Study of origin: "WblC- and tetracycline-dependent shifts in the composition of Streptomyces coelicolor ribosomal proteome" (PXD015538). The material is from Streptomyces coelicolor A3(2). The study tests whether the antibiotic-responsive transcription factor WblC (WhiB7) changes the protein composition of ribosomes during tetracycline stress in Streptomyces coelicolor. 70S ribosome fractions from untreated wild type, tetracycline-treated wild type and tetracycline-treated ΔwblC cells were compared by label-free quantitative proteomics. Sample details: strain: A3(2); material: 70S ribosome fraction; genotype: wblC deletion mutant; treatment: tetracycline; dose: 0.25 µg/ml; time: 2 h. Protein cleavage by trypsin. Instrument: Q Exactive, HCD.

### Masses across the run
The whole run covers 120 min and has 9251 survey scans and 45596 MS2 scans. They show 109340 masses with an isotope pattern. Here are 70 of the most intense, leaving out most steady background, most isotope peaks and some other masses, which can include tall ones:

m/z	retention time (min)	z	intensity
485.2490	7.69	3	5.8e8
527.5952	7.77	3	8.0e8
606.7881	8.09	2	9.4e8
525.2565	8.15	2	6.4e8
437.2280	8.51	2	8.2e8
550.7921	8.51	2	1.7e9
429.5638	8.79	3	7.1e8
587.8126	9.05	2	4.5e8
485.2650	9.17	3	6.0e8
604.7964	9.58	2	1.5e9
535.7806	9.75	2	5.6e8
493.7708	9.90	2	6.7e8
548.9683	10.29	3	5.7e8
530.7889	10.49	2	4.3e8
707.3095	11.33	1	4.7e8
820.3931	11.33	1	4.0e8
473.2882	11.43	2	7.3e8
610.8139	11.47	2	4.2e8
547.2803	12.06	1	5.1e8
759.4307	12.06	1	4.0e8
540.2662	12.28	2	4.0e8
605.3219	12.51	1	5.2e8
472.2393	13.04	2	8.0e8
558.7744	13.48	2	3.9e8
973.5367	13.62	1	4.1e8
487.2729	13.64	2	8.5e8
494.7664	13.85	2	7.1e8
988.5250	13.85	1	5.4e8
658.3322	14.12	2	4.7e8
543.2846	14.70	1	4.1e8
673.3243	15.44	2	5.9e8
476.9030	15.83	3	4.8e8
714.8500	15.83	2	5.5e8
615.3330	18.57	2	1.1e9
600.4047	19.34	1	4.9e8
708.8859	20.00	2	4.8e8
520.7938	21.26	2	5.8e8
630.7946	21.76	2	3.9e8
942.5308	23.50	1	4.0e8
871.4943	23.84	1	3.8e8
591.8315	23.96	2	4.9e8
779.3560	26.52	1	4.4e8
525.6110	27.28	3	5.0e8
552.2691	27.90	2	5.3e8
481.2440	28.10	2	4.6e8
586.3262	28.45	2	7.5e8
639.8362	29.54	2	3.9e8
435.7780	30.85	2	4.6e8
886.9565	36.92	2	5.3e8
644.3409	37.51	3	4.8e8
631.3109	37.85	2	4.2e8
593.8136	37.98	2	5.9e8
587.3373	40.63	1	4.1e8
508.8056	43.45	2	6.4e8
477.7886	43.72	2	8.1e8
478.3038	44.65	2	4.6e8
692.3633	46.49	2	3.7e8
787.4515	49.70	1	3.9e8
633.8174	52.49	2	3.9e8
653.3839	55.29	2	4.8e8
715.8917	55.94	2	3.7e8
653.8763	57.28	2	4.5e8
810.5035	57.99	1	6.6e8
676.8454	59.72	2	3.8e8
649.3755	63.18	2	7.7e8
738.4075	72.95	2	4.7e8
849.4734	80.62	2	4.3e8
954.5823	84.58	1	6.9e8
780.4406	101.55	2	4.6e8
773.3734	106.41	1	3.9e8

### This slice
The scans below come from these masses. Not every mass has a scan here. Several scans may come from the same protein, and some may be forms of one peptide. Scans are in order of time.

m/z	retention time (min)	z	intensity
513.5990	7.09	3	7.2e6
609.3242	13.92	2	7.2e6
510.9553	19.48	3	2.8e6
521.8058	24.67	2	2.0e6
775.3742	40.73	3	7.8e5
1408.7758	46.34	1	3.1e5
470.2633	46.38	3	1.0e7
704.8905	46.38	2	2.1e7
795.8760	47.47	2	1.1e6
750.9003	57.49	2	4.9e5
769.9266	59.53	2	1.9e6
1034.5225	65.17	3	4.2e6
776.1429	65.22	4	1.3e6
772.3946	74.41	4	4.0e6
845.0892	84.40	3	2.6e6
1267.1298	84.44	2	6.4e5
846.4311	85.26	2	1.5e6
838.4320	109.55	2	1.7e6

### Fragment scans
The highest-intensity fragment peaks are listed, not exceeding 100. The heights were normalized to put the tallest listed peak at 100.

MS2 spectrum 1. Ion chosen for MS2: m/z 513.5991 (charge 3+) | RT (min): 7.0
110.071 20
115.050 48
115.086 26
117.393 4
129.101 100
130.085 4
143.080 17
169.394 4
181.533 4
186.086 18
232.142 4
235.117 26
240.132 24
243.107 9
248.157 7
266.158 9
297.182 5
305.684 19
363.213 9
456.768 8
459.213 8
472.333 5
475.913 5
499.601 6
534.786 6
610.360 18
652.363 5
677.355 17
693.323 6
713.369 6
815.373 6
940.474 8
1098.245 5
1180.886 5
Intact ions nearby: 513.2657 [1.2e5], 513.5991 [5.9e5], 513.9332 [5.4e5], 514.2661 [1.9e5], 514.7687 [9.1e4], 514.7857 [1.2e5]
Peaks accounted for: 110.07 = H immonium | 115.05 = b1 | 129.10 = y1-H2O | 130.09 = y1-NH3 | 186.09 = b2 | 243.11 = b3 | 248.16 = y2 | 305.68 = y5 2+ | 534.79 = y10 2+ | 610.36 = y5 | 677.36 = y13 2+ | 940.47 = y9
Putative IDs:
1) [Carbamyl]-AAGVEKGSGEPHKTK - fair

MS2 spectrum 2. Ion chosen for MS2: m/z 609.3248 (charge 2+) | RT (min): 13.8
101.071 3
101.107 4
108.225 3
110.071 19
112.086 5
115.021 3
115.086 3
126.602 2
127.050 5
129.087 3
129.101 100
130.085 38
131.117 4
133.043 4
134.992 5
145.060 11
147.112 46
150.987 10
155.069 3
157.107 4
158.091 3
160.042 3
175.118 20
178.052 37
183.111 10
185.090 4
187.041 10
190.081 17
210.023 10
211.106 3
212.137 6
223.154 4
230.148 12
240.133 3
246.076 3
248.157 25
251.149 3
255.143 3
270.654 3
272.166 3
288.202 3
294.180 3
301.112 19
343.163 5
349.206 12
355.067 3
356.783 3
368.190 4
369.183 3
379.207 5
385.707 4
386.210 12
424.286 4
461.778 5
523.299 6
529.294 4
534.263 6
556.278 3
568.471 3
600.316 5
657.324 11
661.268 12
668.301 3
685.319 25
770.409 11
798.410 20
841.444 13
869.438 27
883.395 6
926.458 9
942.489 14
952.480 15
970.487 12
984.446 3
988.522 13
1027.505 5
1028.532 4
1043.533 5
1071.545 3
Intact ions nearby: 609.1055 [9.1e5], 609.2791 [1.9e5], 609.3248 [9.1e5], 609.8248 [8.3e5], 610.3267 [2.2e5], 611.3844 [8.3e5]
Peaks accounted for: 101.07 = Q immonium | 101.11 = K immonium | 112.09 = R-NH3 immonium | 129.10 = y1-H2O | 130.09 = y1-NH3 | 145.06 = a1 | 147.11 = y1 | 230.15 = y2-H2O | 248.16 = y2 | 301.11 = b2 | 343.16 = b5 2+ | 349.21 = y3 | 523.30 = y9 2+ | 556.28 = b4 | 600.32 = parent-H2O 2+ | 657.32 = a5 | 668.30 = b5-NH3 | 685.32 = b5 | 770.41 = a6 | 798.41 = b6 | 841.44 = a7 | 869.44 = b7 | 942.49 = a8 | 952.48 = b8-H2O | 970.49 = b8 | 1043.53 = a9 | 1071.55 = b9
Putative IDs:
1) [Carbamidomethyl]-DQVREIATTK - good
2) D[Carbamidomethyl]QVREIATTK - speculative
Too few site-determining ions to place the modification firmly.

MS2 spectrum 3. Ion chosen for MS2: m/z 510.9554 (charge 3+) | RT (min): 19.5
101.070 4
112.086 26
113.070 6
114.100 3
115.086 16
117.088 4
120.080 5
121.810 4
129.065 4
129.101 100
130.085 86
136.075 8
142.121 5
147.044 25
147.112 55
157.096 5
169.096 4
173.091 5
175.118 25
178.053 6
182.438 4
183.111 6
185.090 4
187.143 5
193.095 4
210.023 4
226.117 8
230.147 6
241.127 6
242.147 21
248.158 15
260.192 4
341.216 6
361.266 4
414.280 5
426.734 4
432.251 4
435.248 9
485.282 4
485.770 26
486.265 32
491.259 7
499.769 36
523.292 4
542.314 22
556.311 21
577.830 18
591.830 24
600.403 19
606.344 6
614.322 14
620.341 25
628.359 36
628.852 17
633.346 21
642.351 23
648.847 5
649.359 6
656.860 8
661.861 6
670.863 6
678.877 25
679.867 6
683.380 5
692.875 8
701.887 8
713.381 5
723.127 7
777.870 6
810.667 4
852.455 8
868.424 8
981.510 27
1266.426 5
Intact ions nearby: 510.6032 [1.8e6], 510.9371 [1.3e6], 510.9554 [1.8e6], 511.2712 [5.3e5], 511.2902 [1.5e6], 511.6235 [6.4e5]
Compared with scan 2, the neutral mass is about 313.21 Da heavier. The peaks in common include that scan's y1 and y2. Shifted by that mass, divided by the ion's charge: that scan's b2 to 614.32 (b5 here), b5 2+ to 499.77 (b8 2+ here).
Peaks accounted for: 101.07 = Q immonium | 112.09 = R-NH3 immonium | 129.10 = y1-H2O | 130.09 = y1-NH3 | 147.11 = y1 | 187.14 = a2 | 230.15 = y2-H2O | 248.16 = y2 | 426.73 = b7-NH3 2+ | 435.25 = b7 2+ | 486.27 = b4 | 491.26 = b8-NH3 2+ | 499.77 = b8 2+ | 556.31 = b9 2+ | 591.83 = b10 2+ | 614.32 = b5 | 633.35 = b11-H2O 2+ | 642.35 = b11 2+ | 692.88 = b12 2+ | 713.38 = b6 | 852.46 = b7-NH3 | 981.51 = b8-NH3
Putative IDs:
1) ITRDQVREIATTK - firm

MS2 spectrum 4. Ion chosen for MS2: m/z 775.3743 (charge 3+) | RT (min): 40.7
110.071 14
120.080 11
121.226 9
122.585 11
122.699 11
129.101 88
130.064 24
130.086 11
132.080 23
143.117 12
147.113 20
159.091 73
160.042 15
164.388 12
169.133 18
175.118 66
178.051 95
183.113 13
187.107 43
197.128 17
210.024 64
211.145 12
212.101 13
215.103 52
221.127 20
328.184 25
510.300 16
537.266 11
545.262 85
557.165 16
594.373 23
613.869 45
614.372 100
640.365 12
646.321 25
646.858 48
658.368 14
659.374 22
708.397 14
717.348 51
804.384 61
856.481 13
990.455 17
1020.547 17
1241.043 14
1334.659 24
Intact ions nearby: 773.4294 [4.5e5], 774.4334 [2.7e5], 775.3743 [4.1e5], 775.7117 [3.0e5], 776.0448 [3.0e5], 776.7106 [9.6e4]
Peaks accounted for: 159.09 = W immonium | 175.12 = y1 | 537.27 = int. PQPVD | 545.26 = y5 | 594.37 = b5 | 646.32 = y6 | 717.35 = y7 | 804.38 = y8 | 990.46 = y9 | 1020.55 = b9 | 1334.66 = b13
Putative IDs:
1) VLRPQPVDDAGADWSATPGTDR - good

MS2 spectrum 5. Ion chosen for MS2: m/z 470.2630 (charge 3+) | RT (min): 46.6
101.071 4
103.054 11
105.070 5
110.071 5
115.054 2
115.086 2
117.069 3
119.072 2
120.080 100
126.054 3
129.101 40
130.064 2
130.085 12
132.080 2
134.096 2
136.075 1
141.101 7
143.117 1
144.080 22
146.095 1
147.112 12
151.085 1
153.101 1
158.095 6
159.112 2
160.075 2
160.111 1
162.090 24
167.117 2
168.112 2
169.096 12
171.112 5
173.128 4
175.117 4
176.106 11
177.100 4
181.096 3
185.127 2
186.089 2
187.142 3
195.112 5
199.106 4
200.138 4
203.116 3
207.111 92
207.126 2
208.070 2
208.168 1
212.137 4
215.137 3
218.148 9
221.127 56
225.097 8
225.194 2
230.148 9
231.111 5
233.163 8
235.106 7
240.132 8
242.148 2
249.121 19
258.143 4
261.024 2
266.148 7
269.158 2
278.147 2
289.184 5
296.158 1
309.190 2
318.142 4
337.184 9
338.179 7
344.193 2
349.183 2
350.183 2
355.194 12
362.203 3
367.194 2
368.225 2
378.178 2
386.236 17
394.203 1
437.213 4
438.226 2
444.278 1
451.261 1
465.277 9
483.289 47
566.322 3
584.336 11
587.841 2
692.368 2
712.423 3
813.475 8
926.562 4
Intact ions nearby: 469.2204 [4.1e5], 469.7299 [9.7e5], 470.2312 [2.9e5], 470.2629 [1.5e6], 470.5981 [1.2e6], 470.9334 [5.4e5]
Peaks accounted for: 120.08 = F immonium | 129.10 = y1-H2O | 130.09 = y1-NH3 | 141.10 = int. PA-CO | 147.11 = y1 | 167.12 = int. PP-CO | 169.10 = int. PA | 171.11 = int. TP-CO | 181.10 = int. TP-H2O | 187.14 = int. IT-CO | 195.11 = int. PP | 199.11 = int. TP | 200.14 = y2-H2O | 207.11 = a2 | 212.14 = int. TK-H2O | 215.14 = int. IT | 218.15 = y2 | 221.13 = int. FT-CO | 230.15 = int. TK | 231.11 = int. FT-H2O | 235.11 = b2 | 240.13 = int. PAA | 242.15 = y5 2+ | 249.12 = int. FT | 266.15 = int. PPA | 278.15 = int. TPP-H2O | 289.18 = y3 | 296.16 = int. TPP | 318.14 = b3-H2O | 337.18 = int. PPAA | 344.19 = int. TFI-H2O | 362.20 = int. TFI | 367.19 = int. TPPA | 368.23 = y4-H2O | 386.24 = y4 | 444.28 = int. ITKT | 483.29 = y5 | 566.32 = y6-H2O | 584.34 = y6 | 587.84 = y11 2+ | 712.42 = y7 | 813.48 = y8 | 926.56 = y9
Putative IDs:
1) SFTFITKTPPAAK - firm

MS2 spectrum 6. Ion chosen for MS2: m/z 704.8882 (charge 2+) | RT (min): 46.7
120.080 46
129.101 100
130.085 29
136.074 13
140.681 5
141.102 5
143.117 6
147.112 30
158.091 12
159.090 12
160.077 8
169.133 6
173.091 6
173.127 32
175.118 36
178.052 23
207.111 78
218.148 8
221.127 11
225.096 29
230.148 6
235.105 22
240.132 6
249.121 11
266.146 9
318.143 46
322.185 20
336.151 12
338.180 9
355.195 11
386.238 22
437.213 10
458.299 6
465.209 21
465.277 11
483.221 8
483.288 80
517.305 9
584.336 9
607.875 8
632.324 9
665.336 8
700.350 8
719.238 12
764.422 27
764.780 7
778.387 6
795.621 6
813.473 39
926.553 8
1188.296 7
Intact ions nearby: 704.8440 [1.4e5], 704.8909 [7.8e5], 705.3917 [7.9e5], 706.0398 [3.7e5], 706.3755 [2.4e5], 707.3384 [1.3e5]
The same neutral mass as scan 5, in a different charge state and at about the same time. Recurring here: scan 5's b2, y1, y2, y4, y5, y6, y8 and y9.
Peaks accounted for: 120.08 = F immonium | 129.10 = y1-H2O | 130.09 = y1-NH3 | 147.11 = y1 | 207.11 = a2 | 218.15 = y2 | 221.13 = int. FT-CO | 230.15 = int. TK | 235.11 = b2 | 240.13 = int. PAA | 249.12 = int. FT | 266.15 = int. PPA | 318.14 = b3-H2O | 336.15 = b3 | 386.24 = y4 | 465.21 = b4-H2O | 483.22 = b4 | 483.29 = y5 | 584.34 = y6 | 813.47 = y8 | 926.55 = y9
Putative IDs:
1) SFTFITKTPPAAK - firm

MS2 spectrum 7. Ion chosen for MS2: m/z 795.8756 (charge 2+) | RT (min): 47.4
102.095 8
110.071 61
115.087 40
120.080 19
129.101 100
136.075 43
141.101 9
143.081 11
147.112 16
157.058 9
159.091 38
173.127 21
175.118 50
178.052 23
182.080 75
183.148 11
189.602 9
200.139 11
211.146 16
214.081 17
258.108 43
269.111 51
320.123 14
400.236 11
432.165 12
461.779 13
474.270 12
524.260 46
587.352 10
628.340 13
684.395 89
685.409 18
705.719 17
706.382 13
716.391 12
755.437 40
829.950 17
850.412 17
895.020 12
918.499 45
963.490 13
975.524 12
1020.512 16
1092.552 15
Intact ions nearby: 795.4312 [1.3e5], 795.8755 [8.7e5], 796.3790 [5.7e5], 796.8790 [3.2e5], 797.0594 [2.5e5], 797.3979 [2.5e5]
Peaks accounted for: 110.07 = H immonium | 136.08 = Y immonium | 159.09 = W immonium | 173.13 = a2 | 182.08 = y1 | 269.11 = y2 | 524.26 = b4 | 850.41 = b8 | 963.49 = b9 | 1020.51 = b10
Putative IDs:
1) TVWHPTGALGASGSSY - good

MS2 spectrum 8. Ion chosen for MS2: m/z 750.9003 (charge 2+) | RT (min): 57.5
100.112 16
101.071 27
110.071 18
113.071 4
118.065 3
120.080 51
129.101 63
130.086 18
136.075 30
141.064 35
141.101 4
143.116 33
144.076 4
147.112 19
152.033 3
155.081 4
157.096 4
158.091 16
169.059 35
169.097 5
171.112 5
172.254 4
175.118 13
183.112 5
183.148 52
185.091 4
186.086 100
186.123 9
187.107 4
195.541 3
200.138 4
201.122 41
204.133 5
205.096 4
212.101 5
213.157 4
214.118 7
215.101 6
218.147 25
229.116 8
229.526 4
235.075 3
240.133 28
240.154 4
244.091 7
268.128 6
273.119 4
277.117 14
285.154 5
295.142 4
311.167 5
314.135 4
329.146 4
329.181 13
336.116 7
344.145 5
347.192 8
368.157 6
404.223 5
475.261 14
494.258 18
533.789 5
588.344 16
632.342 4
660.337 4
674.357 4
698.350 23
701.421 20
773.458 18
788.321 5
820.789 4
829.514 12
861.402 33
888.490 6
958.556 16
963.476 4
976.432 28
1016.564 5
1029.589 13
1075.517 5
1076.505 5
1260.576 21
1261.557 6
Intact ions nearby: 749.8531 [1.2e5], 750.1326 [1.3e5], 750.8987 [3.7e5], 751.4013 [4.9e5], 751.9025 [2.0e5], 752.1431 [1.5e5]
Peaks accounted for: 101.07 = Q immonium | 158.09 = y1-NH3 | 175.12 = y1 | 201.12 = a2 | 229.12 = b2 | 344.15 = b3 | 404.22 = y4 | 475.26 = y5 | 588.34 = y6 | 701.42 = y7 | 829.51 = y8 | 958.56 = y9 | 1029.59 = y10
Putative IDs:
1) DLDQAEKIIAGTAR - firm

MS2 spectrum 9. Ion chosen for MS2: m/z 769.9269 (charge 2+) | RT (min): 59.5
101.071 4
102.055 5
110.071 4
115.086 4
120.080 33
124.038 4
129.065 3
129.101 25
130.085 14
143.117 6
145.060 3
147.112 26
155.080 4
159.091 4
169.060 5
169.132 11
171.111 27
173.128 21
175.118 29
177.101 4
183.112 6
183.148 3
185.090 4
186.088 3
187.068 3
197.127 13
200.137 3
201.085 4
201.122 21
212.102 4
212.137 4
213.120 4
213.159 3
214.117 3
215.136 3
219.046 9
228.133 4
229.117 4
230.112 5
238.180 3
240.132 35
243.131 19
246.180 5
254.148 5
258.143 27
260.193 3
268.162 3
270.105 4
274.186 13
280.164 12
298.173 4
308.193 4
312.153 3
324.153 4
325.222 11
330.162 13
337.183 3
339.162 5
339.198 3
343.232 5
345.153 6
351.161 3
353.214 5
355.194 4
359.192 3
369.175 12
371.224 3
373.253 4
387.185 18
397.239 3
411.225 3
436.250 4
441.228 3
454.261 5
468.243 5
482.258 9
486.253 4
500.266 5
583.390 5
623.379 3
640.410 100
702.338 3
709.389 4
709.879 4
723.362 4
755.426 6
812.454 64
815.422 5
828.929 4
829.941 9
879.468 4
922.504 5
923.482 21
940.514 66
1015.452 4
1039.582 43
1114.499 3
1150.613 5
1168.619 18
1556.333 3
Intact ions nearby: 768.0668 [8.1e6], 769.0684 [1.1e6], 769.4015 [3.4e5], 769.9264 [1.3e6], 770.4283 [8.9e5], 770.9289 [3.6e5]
Peaks accounted for: 101.07 = Q immonium | 102.06 = E immonium | 143.12 = a2 | 145.06 = int. GS | 155.08 = int. GP | 171.11 = b2 | 173.13 = int. SL-CO | 175.12 = y1 | 183.11 = int. SL-H2O | 186.09 = int. QG | 200.14 = int. VQ-CO | 201.12 = int. SL | 213.16 = int. LV | 215.14 = int. LE-CO | 228.13 = int. VQ | 229.12 = int. EV | 240.13 = b3-H2O | 243.13 = int. LE | 258.14 = b3 | 268.16 = int. GPL | 270.11 = int. DGP | 274.19 = y2 | 312.15 = int. SLE-H2O | 330.16 = int. SLE | 343.23 = a4 | 353.21 = b4-H2O | 371.22 = b4 | 373.25 = y3 | 387.19 = int. GSLE | 482.26 = b5-H2O | 500.27 = b5 | 583.39 = y5 | 623.38 = y6-NH3 | 640.41 = y6 | 709.39 = b7-H2O | 755.43 = y7 | 812.45 = y8 | 922.50 = y9-H2O | 923.48 = y9-NH3 | 940.51 = y9 | 1039.58 = y10 | 1150.61 = y11-H2O | 1168.62 = y11
Putative IDs:
1) IGSLEVQGDGPLVVR - firm

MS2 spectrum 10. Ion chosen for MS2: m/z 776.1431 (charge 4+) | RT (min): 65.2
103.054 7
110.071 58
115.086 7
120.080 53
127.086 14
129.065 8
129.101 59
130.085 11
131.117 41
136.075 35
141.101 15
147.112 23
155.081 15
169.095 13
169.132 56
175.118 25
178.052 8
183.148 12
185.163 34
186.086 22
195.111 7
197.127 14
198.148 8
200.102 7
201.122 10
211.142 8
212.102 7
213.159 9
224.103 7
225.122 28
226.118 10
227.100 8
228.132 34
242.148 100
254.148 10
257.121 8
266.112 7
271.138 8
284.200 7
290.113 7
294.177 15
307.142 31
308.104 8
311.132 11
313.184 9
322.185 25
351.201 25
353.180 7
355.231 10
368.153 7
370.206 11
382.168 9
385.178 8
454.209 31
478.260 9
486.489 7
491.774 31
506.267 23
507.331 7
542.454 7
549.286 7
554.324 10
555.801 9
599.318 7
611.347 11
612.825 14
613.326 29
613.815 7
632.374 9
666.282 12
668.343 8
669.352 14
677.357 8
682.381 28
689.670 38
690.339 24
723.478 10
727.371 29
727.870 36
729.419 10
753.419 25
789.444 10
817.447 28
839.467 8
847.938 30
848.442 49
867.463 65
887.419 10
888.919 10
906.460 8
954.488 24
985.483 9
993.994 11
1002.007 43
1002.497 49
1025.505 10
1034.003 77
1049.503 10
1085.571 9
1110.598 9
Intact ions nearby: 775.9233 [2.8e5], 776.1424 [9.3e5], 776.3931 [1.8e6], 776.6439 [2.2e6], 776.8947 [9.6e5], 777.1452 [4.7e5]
Peaks accounted for: 110.07 = H immonium | 120.08 = F immonium | 129.10 = y1-H2O | 130.09 = y1-NH3 | 147.11 = y1 | 200.10 = int. AGA | 225.12 = b2-NH3 | 226.12 = int. GPA | 242.15 = b2 | 254.15 = int. PVG | 257.12 = int. QAG | 271.14 = int. GVN | 290.11 = y2-NH3 | 294.18 = int. PPV | 307.14 = y2 | 313.18 = int. IQA | 351.20 = int. PPVG | 355.23 = b3 | 370.21 = int. QIQ | 454.21 = y3 | 554.32 = b5 | 611.35 = b6 | 666.28 = y5-CH4SO | 682.38 = b7 | 689.67 = y19 3+ | 753.42 = b8 | 839.47 = a9 | 867.46 = b9 | 887.42 = y16 2+ | 985.48 = y18 2+ | 1002.01 = y19-CH4SO 2+ | 1034.00 = y19 2+ | 1049.50 = y9-CH4SO
Putative IDs:
1) LQIQAGAANPAPPVGPALGQHGVNIM[Oxidation]EFC[Carbamidomethyl]K - good

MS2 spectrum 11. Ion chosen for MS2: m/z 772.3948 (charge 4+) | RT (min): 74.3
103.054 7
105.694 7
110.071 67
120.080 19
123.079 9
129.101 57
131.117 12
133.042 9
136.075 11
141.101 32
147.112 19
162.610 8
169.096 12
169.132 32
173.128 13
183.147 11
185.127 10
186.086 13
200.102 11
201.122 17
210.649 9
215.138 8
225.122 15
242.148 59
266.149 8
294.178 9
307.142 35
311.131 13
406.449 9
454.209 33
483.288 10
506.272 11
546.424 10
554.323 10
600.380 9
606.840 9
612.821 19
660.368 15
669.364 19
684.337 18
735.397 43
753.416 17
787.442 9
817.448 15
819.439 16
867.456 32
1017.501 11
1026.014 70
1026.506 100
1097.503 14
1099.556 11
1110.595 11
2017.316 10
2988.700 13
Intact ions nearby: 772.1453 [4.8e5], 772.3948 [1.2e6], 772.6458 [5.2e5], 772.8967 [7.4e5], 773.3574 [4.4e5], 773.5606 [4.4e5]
Peaks accounted for: 110.07 = H immonium | 120.08 = F immonium | 129.10 = y1-H2O | 133.04 = C(cam) immonium | 147.11 = y1 | 200.10 = int. AGA | 225.12 = b2-NH3 | 242.15 = b2 | 266.15 = int. PAP | 294.18 = int. PPV | 307.14 = y2 | 454.21 = y3 | 483.29 = b4 | 554.32 = b5 | 684.34 = y19 3+ | 735.40 = b8-H2O | 753.42 = b8 | 867.46 = b9 | 1017.50 = y19-NH3 2+ | 1026.01 = y19 2+ | 1026.51 = y19 2+ isotope | 1097.50 = y9
Putative IDs:
1) LQIQAGAANPAPPVGPALGQHGVNIMEFC[Carbamidomethyl]K via the M+1 peak - good

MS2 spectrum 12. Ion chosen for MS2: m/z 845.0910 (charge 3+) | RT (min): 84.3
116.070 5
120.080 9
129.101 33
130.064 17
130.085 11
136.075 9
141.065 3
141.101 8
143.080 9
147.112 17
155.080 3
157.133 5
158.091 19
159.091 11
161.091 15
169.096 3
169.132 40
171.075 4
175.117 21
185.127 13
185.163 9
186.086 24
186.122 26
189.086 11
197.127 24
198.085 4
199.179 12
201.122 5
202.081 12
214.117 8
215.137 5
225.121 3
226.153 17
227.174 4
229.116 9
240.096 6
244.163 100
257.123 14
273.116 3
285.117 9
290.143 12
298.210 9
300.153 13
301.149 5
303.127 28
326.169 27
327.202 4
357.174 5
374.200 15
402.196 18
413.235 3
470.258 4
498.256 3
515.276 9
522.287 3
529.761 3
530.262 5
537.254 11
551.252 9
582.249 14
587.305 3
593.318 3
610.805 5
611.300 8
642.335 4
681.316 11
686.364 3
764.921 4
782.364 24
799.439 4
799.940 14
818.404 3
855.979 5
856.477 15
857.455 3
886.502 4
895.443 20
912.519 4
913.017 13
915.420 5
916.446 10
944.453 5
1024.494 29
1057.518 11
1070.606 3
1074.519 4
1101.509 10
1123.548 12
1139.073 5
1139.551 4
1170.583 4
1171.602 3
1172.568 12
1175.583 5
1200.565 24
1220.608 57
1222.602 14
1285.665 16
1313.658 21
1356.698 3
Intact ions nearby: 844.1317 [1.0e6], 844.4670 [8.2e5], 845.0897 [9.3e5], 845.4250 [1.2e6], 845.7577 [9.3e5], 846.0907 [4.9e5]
Peaks accounted for: 136.08 = Y immonium | 158.09 = a2 | 159.09 = W immonium | 175.12 = y1 | 186.09 = b2 | 240.10 = b3-NH3 | 257.12 = b3 | 273.12 = y2-NH3 | 290.14 = y2 | 326.17 = int. PVE | 551.25 = b10 2+ | 582.25 = y4 | 610.81 = y10 2+ | 681.32 = y5 | 782.36 = y6 | 895.44 = y7 | 915.42 = b9 | 1024.49 = y8 | 1101.51 = b10 | 1123.55 = y9 | 1139.07 = y19 2+ | 1172.57 = a11 | 1200.57 = b11 | 1220.61 = y10 | 1313.66 = b12
Putative IDs:
1) NAATESQRGWVIPVEITVYEDR - firm

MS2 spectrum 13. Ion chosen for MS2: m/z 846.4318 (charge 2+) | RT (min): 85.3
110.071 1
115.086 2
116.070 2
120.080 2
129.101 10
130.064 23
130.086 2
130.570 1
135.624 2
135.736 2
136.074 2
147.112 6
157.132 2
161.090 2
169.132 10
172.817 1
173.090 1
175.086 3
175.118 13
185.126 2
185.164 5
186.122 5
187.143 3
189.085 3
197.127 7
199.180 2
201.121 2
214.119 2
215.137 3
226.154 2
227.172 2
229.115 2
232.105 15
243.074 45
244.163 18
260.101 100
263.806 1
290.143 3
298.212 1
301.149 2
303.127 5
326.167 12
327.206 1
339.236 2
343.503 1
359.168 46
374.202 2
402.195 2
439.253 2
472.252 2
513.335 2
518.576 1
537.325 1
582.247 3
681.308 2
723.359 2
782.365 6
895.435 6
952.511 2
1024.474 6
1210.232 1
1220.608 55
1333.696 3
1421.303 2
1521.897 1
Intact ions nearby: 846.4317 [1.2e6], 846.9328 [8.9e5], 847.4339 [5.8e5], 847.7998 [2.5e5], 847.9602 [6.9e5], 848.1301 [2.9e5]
Compared with scan 12, the neutral mass is about 841.40 Da lighter. The peaks in common include scan 12's y1, y2, y4, y5, y6, y7, y8 and y10. Shifted by that mass: that scan's b10 to 260.10 (b2 here), b11 to 359.17 (b3 here), b12 to 472.25 (b4 here).
Peaks accounted for: 136.07 = Y immonium | 169.13 = int. PV-CO | 175.12 = y1 | 187.14 = int. IT-CO | 197.13 = int. PV | 201.12 = int. TV | 215.14 = int. IT | 229.12 = int. VE | 232.11 = a2 | 260.10 = b2 | 290.14 = y2 | 326.17 = int. PVE | 359.17 = b3 | 439.25 = int. IPVE | 472.25 = b4 | 582.25 = y4 | 681.31 = y5 | 782.37 = y6 | 895.44 = y7 | 1024.47 = y8 | 1220.61 = y10 | 1333.70 = y11
Putative IDs:
1) GW[Oxidation]VIPVEITVYEDR - fair

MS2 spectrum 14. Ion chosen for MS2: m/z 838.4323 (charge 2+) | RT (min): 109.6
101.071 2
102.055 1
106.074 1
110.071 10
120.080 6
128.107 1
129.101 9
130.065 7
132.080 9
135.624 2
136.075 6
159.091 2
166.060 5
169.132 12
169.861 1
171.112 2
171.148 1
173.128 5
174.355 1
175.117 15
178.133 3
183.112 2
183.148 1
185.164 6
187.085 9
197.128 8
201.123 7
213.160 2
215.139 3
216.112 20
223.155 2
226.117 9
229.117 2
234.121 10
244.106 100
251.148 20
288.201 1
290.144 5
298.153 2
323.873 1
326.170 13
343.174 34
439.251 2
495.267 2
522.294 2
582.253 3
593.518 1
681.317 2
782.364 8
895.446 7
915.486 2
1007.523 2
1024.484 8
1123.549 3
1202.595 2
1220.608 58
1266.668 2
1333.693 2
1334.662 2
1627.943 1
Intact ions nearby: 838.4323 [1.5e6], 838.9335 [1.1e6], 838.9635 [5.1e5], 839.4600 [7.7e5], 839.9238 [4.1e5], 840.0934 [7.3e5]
Compared with scan 12, this peptide measures about 857.40 Da lighter. The peaks in common include scan 12's y2, y4, y5, y6, y7, y8, y9 and y10. Shifted by that mass: scan 12's b10 to 244.11 (b2 here), b11 to 343.17 (b3 here).
Peaks accounted for: 102.06 = E immonium | 136.08 = Y immonium | 159.09 = W immonium | 169.13 = int. PV-CO | 173.13 = int. TV-CO | 175.12 = y1 | 183.11 = int. TV-H2O | 185.16 = int. VI-CO | 197.13 = int. PV | 201.12 = int. TV | 213.16 = int. VI | 215.14 = int. IT | 216.11 = a2 | 229.12 = int. VE | 244.11 = b2 | 290.14 = y2 | 326.17 = int. PVE | 343.17 = b3 | 439.25 = int. IPVE | 582.25 = y4 | 681.32 = y5 | 782.36 = y6 | 895.45 = y7 | 1024.48 = y8 | 1123.55 = y9 | 1202.60 = y10-H2O | 1220.61 = y10 | 1333.69 = y11
Putative IDs:
1) GWVIPVEITVYEDR - firm

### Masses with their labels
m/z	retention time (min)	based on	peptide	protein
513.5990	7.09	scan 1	[Carbamyl]-AAGVEKGSGEPHKTK (uncertain)	rplK, if the peptide is right
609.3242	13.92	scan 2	[Carbamidomethyl]-DQVREIATTK (site uncertain)	rplK
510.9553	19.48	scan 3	ITRDQVREIATTK	rplK
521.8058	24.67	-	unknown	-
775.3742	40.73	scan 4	VLRPQPVDDAGADWSATPGTDR	Aldehyde dehydrogenase (Q9EWV0)
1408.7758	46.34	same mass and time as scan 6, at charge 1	SFTFITKTPPAAK	rplK
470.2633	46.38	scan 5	SFTFITKTPPAAK	rplK
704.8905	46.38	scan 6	SFTFITKTPPAAK	rplK
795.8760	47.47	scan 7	TVWHPTGALGASGSSY	Aldehyde dehydrogenase (Q9EWV0)
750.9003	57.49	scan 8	DLDQAEKIIAGTAR	rplK
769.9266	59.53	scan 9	IGSLEVQGDGPLVVR	hpf
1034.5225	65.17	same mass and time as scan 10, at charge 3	LQIQAGAANPAPPVGPALGQHGVNIM[Oxidation]EFC[Carbamidomethyl]K	rplK
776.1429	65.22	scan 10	LQIQAGAANPAPPVGPALGQHGVNIM[Oxidation]EFC[Carbamidomethyl]K	rplK
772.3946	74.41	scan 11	LQIQAGAANPAPPVGPALGQHGVNIMEFC[Carbamidomethyl]K via the M+1 peak	rplK
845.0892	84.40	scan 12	NAATESQRGWVIPVEITVYEDR	rplK
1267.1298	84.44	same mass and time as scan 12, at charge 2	NAATESQRGWVIPVEITVYEDR	rplK
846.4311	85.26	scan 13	GW[Oxidation]VIPVEITVYEDR (uncertain)	rplK, if the peptide is right
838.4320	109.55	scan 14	GWVIPVEITVYEDR	rplK

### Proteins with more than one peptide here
- Scans 2, 3, 5, 6, 8, 10, 11, 12 and 14: 7 peptides of Large ribosomal subunit protein uL11 (rplK, P0A463). These scans cover residues 14-43, 46-80, 103-115 and 123-136 of its 144 residues. Scans 1 and 13 may belong here too.
- Scans 4 and 7: 2 peptides of Aldehyde dehydrogenase (SCO4912, Q9EWV0). These scans cover residues 248-269 and 278-293 of its 293 residues.